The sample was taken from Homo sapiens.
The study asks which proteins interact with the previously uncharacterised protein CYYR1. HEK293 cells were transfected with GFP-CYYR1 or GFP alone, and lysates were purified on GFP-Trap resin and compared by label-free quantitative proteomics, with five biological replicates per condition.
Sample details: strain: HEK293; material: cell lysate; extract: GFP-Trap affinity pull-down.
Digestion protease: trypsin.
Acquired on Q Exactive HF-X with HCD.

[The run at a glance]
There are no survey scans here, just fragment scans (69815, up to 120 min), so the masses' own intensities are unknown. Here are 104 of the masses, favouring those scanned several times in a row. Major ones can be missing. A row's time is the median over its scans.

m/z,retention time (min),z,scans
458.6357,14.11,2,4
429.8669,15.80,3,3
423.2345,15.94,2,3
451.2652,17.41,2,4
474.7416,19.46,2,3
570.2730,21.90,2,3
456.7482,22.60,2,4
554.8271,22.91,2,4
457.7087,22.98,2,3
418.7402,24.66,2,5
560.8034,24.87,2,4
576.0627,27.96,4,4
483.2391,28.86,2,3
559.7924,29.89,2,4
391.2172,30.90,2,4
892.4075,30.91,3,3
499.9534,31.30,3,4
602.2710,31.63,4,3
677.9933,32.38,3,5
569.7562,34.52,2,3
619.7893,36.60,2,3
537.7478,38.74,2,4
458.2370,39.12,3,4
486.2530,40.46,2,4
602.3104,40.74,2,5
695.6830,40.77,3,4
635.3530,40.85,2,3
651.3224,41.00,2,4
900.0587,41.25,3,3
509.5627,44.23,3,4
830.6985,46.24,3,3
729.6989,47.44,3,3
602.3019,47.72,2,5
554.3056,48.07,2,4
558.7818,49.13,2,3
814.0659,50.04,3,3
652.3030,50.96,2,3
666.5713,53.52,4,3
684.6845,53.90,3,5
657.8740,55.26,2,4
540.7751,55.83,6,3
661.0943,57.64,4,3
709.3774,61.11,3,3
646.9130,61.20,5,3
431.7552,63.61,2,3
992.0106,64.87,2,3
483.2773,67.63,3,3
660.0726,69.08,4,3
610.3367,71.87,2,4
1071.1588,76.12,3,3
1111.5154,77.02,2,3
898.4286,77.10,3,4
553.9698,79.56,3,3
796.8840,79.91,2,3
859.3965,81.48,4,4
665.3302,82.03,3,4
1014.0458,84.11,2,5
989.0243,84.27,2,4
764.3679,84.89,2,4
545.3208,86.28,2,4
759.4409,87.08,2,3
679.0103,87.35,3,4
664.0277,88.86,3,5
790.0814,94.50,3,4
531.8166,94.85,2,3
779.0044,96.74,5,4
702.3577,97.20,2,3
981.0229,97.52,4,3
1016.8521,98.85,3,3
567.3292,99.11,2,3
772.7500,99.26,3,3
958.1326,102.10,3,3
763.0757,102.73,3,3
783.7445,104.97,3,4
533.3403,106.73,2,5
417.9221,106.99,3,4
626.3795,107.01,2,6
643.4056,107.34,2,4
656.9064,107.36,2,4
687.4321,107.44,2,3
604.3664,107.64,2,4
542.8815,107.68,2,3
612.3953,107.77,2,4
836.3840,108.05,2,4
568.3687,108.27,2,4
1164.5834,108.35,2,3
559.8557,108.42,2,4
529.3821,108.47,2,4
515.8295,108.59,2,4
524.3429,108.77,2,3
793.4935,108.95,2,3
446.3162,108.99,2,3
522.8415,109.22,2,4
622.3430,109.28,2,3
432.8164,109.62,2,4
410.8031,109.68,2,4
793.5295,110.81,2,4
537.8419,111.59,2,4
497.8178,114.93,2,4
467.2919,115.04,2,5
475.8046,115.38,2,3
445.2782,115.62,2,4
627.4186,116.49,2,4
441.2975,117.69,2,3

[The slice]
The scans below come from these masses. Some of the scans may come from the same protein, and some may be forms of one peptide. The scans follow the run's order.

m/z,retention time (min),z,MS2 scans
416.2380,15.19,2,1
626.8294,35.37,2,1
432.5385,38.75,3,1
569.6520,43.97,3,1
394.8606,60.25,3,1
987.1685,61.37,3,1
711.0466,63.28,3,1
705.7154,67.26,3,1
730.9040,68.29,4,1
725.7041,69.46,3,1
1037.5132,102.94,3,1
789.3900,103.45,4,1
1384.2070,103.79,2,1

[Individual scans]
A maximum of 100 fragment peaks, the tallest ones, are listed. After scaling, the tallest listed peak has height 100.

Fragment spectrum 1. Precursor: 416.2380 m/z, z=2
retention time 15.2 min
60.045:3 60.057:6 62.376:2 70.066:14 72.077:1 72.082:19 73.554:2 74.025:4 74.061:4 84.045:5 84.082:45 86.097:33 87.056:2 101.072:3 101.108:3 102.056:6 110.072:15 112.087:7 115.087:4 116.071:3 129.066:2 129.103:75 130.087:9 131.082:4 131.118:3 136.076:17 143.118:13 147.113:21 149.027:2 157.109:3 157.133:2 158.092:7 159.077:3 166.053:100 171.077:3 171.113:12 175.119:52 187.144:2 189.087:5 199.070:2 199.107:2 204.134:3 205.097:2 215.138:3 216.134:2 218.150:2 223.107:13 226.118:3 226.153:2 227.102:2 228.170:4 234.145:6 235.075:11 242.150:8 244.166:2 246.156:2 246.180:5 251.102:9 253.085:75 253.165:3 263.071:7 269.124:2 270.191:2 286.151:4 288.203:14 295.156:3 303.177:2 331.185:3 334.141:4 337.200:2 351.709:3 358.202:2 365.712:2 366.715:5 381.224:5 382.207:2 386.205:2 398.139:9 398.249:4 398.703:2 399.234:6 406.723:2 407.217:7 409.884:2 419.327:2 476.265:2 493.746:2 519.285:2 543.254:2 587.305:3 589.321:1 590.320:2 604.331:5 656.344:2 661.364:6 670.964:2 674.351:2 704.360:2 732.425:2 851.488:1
Matched peaks: 60.045 -> immonium S, 84.045 -> immonium E-H2O, 84.082 -> immonium K-NH3, 86.097 -> immonium L/I, 101.108 -> immonium K, 102.056 -> immonium E, 112.087 -> immonium R-NH3, 129.103 -> y1-H2O, 130.087 -> y1-NH3, 143.118 -> a2, 147.113 -> y1, 171.113 -> b2, 218.150 -> y2, 242.150 -> b3, 331.185 -> y6 2+, 381.224 -> b4-NH3, 398.249 -> b4, 661.364 -> y6
Candidate: LGARESAK
Conf.: low
Runners-up: n/a

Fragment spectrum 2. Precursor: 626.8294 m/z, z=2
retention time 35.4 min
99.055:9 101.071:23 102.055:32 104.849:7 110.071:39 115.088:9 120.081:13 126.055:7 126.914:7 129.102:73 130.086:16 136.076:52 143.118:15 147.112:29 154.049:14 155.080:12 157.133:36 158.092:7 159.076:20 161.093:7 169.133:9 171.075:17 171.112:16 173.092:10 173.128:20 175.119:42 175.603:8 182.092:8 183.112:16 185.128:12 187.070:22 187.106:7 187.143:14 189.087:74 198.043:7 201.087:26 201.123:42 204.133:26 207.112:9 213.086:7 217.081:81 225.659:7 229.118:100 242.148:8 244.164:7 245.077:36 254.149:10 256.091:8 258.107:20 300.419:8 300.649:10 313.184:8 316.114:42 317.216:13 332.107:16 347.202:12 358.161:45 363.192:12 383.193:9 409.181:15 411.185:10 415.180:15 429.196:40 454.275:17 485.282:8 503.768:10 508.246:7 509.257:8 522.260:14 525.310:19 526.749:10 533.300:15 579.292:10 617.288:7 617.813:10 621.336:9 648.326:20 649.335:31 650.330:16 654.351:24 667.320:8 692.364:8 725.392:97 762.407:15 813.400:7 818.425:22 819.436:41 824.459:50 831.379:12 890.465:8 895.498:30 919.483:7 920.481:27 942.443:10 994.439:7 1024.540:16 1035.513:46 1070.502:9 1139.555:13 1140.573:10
Matched peaks: 102.055 -> immonium E, 110.071 -> immonium H, 129.102 -> y1-H2O, 130.086 -> y1-NH3, 147.112 -> y1, 187.106 -> y2-NH3, 201.123 -> a2, 204.133 -> y2, 229.118 -> b2, 242.148 -> int AVA, 316.114 -> int DEA, 317.216 -> y3, 358.161 -> b3, 409.181 -> int AEAH, 411.185 -> b4-H2O, 415.180 -> int DEAV, 429.196 -> b4, 454.275 -> y4, 503.768 -> y10-H2O 2+, 525.310 -> y5, 654.351 -> y6, 725.392 -> y7, 824.459 -> y8, 895.498 -> y9, 1024.540 -> y10, 1139.555 -> y11
Candidate: LDEAVAEAHLGK
Conf.: high
Runners-up: n/a
Probable second peptide in the scan: SEDTGLDSVATR, 2+, precursor 625.80. Ions: 175.119 -> y1, 217.081 -> b2, 332.107 -> b3, 347.202 -> y3, 533.300 -> y5, 648.326 -> y6, 919.483 -> y9

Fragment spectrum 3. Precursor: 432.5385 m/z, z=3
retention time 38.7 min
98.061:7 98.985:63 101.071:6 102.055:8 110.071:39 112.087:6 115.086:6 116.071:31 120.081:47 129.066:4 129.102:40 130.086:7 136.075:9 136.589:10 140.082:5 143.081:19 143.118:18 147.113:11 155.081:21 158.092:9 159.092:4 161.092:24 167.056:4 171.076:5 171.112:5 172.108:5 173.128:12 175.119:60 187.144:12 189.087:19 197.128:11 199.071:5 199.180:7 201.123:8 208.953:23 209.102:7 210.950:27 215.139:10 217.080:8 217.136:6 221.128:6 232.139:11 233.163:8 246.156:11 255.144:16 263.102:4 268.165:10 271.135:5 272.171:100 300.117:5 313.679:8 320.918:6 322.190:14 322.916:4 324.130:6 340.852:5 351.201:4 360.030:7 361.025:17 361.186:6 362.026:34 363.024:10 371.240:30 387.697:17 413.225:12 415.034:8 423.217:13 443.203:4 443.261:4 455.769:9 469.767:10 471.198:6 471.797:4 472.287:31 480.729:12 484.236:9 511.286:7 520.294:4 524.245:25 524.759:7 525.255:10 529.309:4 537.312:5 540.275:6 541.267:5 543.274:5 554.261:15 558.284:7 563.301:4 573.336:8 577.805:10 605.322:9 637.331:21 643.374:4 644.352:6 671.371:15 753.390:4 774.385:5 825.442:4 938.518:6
Matched peaks: 102.055 -> immonium E, 110.071 -> immonium H, 112.087 -> immonium R-NH3, 120.081 -> immonium F, 136.075 -> immonium Y, 158.092 -> y1-NH3, 161.092 -> a2, 171.076 -> b2-H2O, 175.119 -> y1, 189.087 -> b2, 232.139 -> y2, 324.130 -> int DAH, 361.186 -> y3, 387.697 -> y6 2+, 423.217 -> y7 2+, 471.198 -> int FDAH, 480.729 -> y8 2+, 524.245 -> y4, 554.261 -> y9 2+, 637.331 -> y5, 774.385 -> y6
Candidate: STFDAHIYEGR
Conf.: high
Runners-up: n/a
Probable second peptide in the scan: KGEKDIPGLTDTTVPR, 4+, precursor 432.49. Ions: 272.171 -> y2, 371.240 -> y3, 443.261 -> b4, 472.287 -> y4, 558.284 -> b5, 573.336 -> y5, 671.371 -> b6, 825.442 -> b8

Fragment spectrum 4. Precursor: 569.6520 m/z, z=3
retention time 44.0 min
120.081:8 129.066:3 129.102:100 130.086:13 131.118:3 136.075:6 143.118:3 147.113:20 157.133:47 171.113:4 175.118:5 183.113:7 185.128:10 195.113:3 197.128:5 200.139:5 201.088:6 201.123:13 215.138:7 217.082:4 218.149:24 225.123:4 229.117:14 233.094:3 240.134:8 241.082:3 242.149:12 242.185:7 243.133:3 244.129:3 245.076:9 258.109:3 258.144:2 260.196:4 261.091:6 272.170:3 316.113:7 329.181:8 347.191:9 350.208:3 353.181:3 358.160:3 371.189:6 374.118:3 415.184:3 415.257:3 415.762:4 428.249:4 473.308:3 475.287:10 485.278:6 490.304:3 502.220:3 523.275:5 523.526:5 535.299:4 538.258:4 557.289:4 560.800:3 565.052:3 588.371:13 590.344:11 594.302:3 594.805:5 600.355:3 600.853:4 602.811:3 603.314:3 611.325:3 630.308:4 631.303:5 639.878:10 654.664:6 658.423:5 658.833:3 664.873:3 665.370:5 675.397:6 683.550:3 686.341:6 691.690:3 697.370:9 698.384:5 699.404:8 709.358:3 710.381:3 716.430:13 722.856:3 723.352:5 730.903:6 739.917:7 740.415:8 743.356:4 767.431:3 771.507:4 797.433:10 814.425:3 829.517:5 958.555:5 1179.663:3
Compared with scan 2, this peptide measures about 454.29 Da heavier. Recurring here: that scan's b2, b3 and y1. Moved by the same mass: scan 2's y2 to 658.423 (y6 here), y3 to 771.507 (y7 here).
Matched peaks: 129.102 -> y1-H2O, 130.086 -> y1-NH3, 147.113 -> y1, 201.123 -> a2, 229.117 -> b2, 358.160 -> b3, 473.308 -> y4, 490.304 -> y9 2+, 590.344 -> y11 2+, 639.878 -> y12 2+, 658.423 -> y6, 675.397 -> y13 2+, 739.917 -> y14 2+, 740.415 -> y14 2+ 13C, 771.507 -> y7, 797.433 -> y15 2+
Candidate: LDEAVAEAHLGKLNVK
Conf.: high
Runners-up: n/a

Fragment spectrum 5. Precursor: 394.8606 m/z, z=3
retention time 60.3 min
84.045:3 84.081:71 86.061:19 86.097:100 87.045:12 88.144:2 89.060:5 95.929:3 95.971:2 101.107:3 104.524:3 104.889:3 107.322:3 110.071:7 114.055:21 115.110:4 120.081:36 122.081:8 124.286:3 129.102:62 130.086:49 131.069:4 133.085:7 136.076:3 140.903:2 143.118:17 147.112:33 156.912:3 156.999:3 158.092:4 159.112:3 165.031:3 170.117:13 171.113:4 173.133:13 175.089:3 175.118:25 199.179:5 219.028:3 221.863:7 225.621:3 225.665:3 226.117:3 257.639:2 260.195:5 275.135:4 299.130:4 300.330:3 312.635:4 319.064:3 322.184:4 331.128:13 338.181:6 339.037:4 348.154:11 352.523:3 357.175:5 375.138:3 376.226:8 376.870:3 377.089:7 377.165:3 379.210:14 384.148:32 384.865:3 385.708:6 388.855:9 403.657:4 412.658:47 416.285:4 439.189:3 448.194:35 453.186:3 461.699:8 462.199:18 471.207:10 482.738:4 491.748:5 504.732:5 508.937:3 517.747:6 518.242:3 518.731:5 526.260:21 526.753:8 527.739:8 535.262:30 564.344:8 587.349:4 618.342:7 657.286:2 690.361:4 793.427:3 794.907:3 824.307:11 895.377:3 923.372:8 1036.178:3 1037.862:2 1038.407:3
Matched peaks: none
Candidate: not identified

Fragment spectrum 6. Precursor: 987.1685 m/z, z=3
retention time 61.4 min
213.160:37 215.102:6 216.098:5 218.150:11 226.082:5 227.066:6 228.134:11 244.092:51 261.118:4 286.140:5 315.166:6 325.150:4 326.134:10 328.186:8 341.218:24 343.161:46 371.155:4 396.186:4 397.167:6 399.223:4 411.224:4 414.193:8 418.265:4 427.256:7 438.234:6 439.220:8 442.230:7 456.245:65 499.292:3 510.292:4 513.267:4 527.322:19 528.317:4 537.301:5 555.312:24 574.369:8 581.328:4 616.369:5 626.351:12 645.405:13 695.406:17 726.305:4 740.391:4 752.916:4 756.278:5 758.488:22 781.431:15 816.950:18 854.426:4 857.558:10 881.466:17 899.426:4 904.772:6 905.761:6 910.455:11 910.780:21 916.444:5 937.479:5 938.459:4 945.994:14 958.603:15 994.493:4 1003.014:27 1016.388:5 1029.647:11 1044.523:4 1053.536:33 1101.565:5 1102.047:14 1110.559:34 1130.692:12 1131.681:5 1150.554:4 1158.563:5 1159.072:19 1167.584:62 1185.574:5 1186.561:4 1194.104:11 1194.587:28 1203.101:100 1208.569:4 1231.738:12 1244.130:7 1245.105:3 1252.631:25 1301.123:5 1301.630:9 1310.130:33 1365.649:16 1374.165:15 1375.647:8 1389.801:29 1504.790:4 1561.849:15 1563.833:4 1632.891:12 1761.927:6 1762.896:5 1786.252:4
Matched peaks: 213.160 -> b2, 215.102 -> int DV, 216.098 -> int NT, 218.150 -> y2, 228.134 -> int VQ, 244.092 -> int QD, 286.140 -> int DVA, 341.218 -> b3, 343.161 -> int VQD, 418.265 -> y4, 438.234 -> b4-H2O, 439.220 -> b4-NH3, 442.230 -> int VQDV, 456.245 -> b4, 527.322 -> a5, 537.301 -> b5-H2O, 555.312 -> b5, 574.369 -> y5, 616.369 -> y12 2+, 626.351 -> b6, 645.405 -> y6, 695.406 -> y14 2+, 740.391 -> b7, 752.916 -> y15 2+, 758.488 -> y7, 781.431 -> y16 2+, 816.950 -> y17 2+, 854.426 -> b8, 857.558 -> y8, 881.466 -> y18 2+, 937.479 -> b9-H2O, 938.459 -> b9-NH3, 945.994 -> y19 2+, 958.603 -> y9, 994.493 -> y20-NH3 2+, 1003.014 -> y20 2+, 1029.647 -> y10, 1044.523 -> y21-H2O 2+, 1053.536 -> y21 2+, 1101.565 -> y22-H2O 2+, 1102.047 -> y22-NH3 2+, 1110.559 -> y22 2+, 1130.692 -> y11, 1158.563 -> y23-H2O 2+, 1159.072 -> y23-NH3 2+, 1167.584 -> y23 2+, 1194.104 -> y24-H2O 2+, 1194.587 -> y24-NH3 2+, 1203.101 -> y24 2+, 1231.738 -> y12, 1244.130 -> y25-NH3 2+, 1252.631 -> y25 2+, 1301.123 -> y26-H2O 2+, 1301.630 -> y26-NH3 2+, 1310.130 -> y26 2+, 1365.649 -> y27-NH3 2+, 1374.165 -> y27 2+, 1389.801 -> y14, 1561.849 -> y16, 1632.891 -> y17, 1761.927 -> y18
Candidate: LVQDVANNTNEEAGDGTTTATVLARSIAK
Conf.: high
Runners-up: n/a

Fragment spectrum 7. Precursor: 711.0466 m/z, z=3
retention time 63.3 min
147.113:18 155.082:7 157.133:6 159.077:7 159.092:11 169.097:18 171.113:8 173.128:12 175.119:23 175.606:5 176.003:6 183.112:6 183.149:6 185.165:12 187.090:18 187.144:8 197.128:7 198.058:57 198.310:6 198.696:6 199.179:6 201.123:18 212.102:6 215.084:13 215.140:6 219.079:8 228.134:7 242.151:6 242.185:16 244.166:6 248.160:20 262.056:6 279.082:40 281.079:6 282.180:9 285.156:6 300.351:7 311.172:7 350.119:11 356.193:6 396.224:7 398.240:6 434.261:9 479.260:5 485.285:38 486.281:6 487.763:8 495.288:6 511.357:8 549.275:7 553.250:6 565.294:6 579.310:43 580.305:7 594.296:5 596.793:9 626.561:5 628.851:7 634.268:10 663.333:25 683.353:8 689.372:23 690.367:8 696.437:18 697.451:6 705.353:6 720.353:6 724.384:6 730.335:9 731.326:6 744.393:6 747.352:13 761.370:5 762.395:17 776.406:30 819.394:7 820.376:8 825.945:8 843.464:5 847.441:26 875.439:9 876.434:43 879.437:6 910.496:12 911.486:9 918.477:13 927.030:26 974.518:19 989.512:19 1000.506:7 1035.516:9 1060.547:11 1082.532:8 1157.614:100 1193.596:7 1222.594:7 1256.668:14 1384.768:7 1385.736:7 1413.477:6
Matched peaks: 147.113 -> y1, 215.084 -> b2-CH4SO, 248.160 -> y2, 279.082 -> b2, 282.180 -> int PAI, 285.156 -> int NGI, 350.119 -> b3, 356.193 -> int ANGI, 396.224 -> int PAIN, 398.240 -> int NGIL, 434.261 -> y4, 487.763 -> b9 2+, 495.288 -> int PAINV, 579.310 -> y11 2+, 628.851 -> y12 2+, 634.268 -> b6, 663.333 -> y6, 683.353 -> b7-CH4SO, 730.335 -> b7-NH3, 744.393 -> y7-H2O, 747.352 -> b7, 762.395 -> y7, 875.439 -> b8, 876.434 -> y8, 927.030 -> y18 2+, 974.518 -> b9, 989.512 -> y9, 1060.547 -> y10, 1157.614 -> y11, 1256.668 -> y12, 1384.768 -> y13
Candidate: MM(+15.99)ANGILKVPAINVNDSVTK
Conf.: medium
Runners-up: M(+15.99)MANGILKVPAINVNDSVTK - very low

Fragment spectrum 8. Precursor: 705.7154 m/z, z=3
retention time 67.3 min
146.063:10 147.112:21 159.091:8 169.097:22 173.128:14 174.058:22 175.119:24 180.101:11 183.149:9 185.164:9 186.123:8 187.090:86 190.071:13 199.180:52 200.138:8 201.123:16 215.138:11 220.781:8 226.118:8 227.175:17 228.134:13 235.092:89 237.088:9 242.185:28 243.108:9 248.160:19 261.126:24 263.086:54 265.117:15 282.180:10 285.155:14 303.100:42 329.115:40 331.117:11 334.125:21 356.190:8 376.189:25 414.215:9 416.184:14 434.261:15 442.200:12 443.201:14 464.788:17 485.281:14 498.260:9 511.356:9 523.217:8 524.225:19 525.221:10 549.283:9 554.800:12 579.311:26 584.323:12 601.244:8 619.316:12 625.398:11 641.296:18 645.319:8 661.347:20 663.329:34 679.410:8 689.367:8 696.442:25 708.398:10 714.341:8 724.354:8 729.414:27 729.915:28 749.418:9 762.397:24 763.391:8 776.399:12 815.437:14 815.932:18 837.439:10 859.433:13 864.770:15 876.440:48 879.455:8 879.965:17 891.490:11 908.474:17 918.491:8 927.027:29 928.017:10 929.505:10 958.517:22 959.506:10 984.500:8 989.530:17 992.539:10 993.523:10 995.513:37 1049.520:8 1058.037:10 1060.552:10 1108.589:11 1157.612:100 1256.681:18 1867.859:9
Matched peaks: 147.112 -> y1, 235.092 -> a2, 243.108 -> int ANG, 248.160 -> y2, 263.086 -> b2, 282.180 -> int PAI, 285.155 -> int NGI, 334.125 -> b3, 356.190 -> int ANGI, 434.261 -> y4, 549.283 -> y5, 554.800 -> b11-H2O 2+, 579.311 -> y11 2+, 601.244 -> b6-NH3, 645.319 -> y6-H2O, 663.329 -> y6, 762.397 -> y7, 876.440 -> y8, 927.027 -> y18 2+, 958.517 -> b9, 989.530 -> y9, 992.539 -> y19 2+, 1060.552 -> y10, 1108.589 -> b11-H2O, 1157.612 -> y11, 1256.681 -> y12
Candidate: MMANGILKVPAINVNDSVTK
Conf.: high
Runners-up: n/a

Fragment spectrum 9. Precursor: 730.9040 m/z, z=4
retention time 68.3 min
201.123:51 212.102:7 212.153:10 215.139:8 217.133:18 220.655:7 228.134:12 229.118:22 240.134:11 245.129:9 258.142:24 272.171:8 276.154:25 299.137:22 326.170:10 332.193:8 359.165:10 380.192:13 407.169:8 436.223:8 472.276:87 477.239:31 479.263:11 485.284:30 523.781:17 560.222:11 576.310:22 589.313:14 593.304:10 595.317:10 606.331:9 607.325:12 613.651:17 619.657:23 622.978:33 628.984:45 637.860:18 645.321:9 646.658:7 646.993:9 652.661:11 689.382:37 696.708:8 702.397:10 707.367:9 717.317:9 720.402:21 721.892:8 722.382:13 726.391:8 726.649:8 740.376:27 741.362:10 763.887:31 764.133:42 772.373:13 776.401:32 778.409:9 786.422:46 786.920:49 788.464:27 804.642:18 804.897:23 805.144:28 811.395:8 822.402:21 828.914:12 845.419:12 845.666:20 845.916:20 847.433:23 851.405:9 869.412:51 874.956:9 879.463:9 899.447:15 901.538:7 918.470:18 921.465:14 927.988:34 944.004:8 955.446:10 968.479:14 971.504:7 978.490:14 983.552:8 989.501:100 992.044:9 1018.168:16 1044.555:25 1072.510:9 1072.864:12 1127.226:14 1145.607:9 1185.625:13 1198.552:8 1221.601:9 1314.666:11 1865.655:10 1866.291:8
Matched peaks: 215.139 -> a2, 380.192 -> b3, 436.223 -> y4, 589.313 -> b5-H2O, 606.331 -> y6, 607.325 -> b5, 696.708 -> y19 3+, 702.397 -> b6-H2O, 707.367 -> y7, 720.402 -> b6, 726.391 -> prec-H2O 4+, 726.649 -> prec-NH3 4+, 786.422 -> b13 2+, 786.920 -> b13 2+ 13C, 822.402 -> y8, 874.956 -> y16 2+, 921.465 -> y9, 992.044 -> b17-NH3 2+, 1044.555 -> y19 2+
Candidate: ELHINLIPNKQDRTLTIVDTGIGMTK
Conf.: fairly high
Runners-up: n/a
Probable second peptide in the scan: SDIDEIVLVGGSTR, 2+, precursor 730.88. Ions: 477.239 -> y5, 560.222 -> b5, 576.310 -> y6, 772.373 -> b7, 788.464 -> y8, 1145.607 -> y11

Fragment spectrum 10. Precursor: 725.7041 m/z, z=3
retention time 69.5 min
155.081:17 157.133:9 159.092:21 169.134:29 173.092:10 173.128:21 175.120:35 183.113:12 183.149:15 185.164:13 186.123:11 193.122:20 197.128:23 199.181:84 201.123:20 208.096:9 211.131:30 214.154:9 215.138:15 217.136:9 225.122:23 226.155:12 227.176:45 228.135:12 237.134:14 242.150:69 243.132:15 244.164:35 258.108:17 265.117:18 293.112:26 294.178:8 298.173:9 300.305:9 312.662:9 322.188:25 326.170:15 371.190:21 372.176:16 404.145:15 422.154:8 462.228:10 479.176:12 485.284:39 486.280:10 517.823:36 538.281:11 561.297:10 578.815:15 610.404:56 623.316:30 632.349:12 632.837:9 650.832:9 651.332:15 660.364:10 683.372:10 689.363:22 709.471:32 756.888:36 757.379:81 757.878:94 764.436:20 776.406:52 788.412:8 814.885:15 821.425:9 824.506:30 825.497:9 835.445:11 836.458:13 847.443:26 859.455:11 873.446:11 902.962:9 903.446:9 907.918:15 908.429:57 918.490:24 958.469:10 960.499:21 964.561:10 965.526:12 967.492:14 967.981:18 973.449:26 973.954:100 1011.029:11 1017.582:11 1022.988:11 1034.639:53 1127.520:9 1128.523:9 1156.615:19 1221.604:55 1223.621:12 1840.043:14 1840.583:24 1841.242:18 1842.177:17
Matched peaks: 214.154 -> a2, 225.122 -> b2-NH3, 226.155 -> y2-H2O, 242.150 -> b2, 244.164 -> y2, 371.190 -> b3, 517.823 -> y9 2+, 610.404 -> y5, 632.837 -> y11 2+, 683.372 -> y12 2+, 709.471 -> y6, 821.425 -> y14 2+, 824.506 -> y7, 902.962 -> y15 2+, 958.469 -> y16-H2O 2+, 967.492 -> y16 2+, 1022.988 -> y17-NH3 2+, 1034.639 -> y9
Candidate: IQEYEFTDDPIDVPRIPK
Conf.: high
Runners-up: n/a

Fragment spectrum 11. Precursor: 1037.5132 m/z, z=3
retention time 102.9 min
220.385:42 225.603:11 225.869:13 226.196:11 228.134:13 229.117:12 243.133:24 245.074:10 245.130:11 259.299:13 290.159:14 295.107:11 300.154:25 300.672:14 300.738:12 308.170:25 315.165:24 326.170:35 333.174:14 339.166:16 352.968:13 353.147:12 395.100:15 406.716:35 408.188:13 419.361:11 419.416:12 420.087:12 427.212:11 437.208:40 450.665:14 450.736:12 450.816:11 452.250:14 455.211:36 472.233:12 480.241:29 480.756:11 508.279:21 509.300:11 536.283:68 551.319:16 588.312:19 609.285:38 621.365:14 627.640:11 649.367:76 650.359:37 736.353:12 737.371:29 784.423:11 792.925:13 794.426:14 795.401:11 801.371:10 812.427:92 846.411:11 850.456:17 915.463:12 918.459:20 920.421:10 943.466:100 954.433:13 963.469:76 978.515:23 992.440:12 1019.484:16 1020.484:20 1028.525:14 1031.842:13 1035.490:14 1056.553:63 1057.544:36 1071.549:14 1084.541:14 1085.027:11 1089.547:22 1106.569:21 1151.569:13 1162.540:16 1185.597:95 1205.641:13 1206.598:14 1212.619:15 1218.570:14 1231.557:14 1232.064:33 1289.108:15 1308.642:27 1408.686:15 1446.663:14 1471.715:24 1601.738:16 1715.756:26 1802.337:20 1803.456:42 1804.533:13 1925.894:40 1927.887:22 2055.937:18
Matched peaks: 228.134 -> int VQ, 229.117 -> int EV, 243.133 -> int LE, 245.074 -> int DE, 245.130 -> int MI, 290.159 -> b3-H2O, 295.107 -> int YM, 300.154 -> int GLE, 308.170 -> b3, 315.165 -> y3-H2O, 326.170 -> int PID, 333.174 -> y3, 406.716 -> b7 2+, 437.208 -> b4, 455.211 -> int EPID, 472.233 -> b8 2+, 480.241 -> y4, 480.756 -> y8-H2O 2+, 536.283 -> b5, 609.285 -> y5, 621.365 -> a6, 649.367 -> b6, 736.353 -> y12 2+, 737.371 -> y6, 794.426 -> b7-H2O, 812.427 -> b7, 850.456 -> y7, 915.463 -> a8, 943.466 -> b8, 963.469 -> y16 2+, 978.515 -> y8, 1019.484 -> y17-NH3 2+, 1031.842 -> prec-NH3 3+, 1056.553 -> b9, 1084.541 -> y18 2+, 1089.547 -> y9-NH3, 1106.569 -> y9, 1185.597 -> b10, 1205.641 -> y10, 1231.557 -> y20 2+, 1232.064 -> y20 2+ 13C, 1308.642 -> y11, 1471.715 -> y12, 1715.756 -> y14, 1925.894 -> y16
Candidate: HGLEVIYMIEPIDEYCVQQLKEFEGK
Conf.: high
Runners-up: n/a

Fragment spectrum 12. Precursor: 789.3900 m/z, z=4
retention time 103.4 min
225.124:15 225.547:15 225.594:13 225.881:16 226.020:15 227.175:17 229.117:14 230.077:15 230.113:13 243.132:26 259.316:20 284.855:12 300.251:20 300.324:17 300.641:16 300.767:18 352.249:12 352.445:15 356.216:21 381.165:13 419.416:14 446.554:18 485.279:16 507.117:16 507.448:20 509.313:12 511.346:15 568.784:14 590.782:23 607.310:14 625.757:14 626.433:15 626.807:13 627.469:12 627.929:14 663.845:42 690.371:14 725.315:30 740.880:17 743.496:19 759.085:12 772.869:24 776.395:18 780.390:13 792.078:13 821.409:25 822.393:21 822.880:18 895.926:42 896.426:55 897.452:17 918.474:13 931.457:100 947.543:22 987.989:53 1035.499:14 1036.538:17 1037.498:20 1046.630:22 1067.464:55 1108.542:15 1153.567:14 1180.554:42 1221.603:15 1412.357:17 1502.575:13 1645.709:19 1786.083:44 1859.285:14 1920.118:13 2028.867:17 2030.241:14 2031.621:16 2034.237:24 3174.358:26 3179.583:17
Matched peaks: 590.782 -> b10 2+, 607.310 -> y9 2+, 663.845 -> y10 2+, 725.315 -> b6, 772.869 -> y12 2+, 822.393 -> y13 2+, 895.926 -> y14 2+, 896.426 -> y14 2+ 13C, 931.457 -> y15 2+, 987.989 -> y16 2+, 1067.464 -> b9, 1153.567 -> b20-H2O 2+, 1180.554 -> b10
Candidate: (-17.03)-QNRDEVLDNLLAFVCDIRPEIHENYR
Conf.: fairly high
Runners-up: n/a

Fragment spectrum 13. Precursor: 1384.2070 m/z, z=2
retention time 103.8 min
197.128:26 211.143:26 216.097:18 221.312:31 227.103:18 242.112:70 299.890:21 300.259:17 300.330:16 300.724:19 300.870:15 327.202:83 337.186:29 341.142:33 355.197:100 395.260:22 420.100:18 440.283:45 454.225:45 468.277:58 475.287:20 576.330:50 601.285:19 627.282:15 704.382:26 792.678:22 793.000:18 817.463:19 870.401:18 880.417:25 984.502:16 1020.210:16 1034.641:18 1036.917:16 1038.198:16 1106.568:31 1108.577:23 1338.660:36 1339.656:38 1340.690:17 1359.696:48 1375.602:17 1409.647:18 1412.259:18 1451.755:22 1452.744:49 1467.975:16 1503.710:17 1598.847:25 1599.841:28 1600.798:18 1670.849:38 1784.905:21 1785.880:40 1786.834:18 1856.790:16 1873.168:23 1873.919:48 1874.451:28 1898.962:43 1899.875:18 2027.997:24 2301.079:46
Matched peaks: 242.112 -> b3, 327.202 -> a4, 337.186 -> b4-H2O, 355.197 -> b4, 440.283 -> a5, 468.277 -> b5, 475.287 -> y4, 576.330 -> y5, 704.382 -> y6, 817.463 -> y7, 870.401 -> b9, 1108.577 -> y9, 1338.660 -> y11, 1339.656 -> y11 13C, 1340.690 -> y24 2+, 1451.755 -> y12, 1598.847 -> y13, 1599.841 -> y13 13C, 1784.905 -> y15
Candidate: SGPLISDAELDAFLTEQYLQTTNIK
Conf.: fairly high
Runners-up: n/a

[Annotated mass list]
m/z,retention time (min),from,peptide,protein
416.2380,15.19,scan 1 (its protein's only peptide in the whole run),LGARESAK (uncertain),"SLCO5A1, if the peptide is right (rests on one peptide)"
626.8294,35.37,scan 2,LDEAVAEAHLGK,AHCY
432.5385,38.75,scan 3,STFDAHIYEGR,PRKCD
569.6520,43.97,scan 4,LDEAVAEAHLGKLNVK,AHCY
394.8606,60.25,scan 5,unlabelled,-
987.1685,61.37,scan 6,LVQDVANNTNEEAGDGTTTATVLARSIAK,HSPD1
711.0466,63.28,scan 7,MM(+15.99)ANGILKVPAINVNDSVTK (site uncertain),AHCY
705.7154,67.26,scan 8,MMANGILKVPAINVNDSVTK,AHCY
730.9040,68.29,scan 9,ELHINLIPNKQDRTLTIVDTGIGMTK,HSP90AA1
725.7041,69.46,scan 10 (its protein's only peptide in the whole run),IQEYEFTDDPIDVPRIPK,TADA3 (rests on one peptide)
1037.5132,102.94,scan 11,HGLEVIYMIEPIDEYCVQQLKEFEGK,HSP90AA1
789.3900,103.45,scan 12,(-17.03)-QNRDEVLDNLLAFVCDIRPEIHENYR,ATP6V1G1
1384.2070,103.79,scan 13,SGPLISDAELDAFLTEQYLQTTNIK,ZFYVE16

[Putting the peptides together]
- Scans 2, 4, 7 and 8: 3 peptides of Adenosylhomocysteinase (AHCY, P23526). These scans cover residues 167-186 and 390-405 of its 432 residues.
- Scans 9 and 11: 2 peptides of Heat shock protein HSP 90-alpha (HSP90AA1, P07900). These scans cover residues 75-100 and 514-539 of its 732 residues.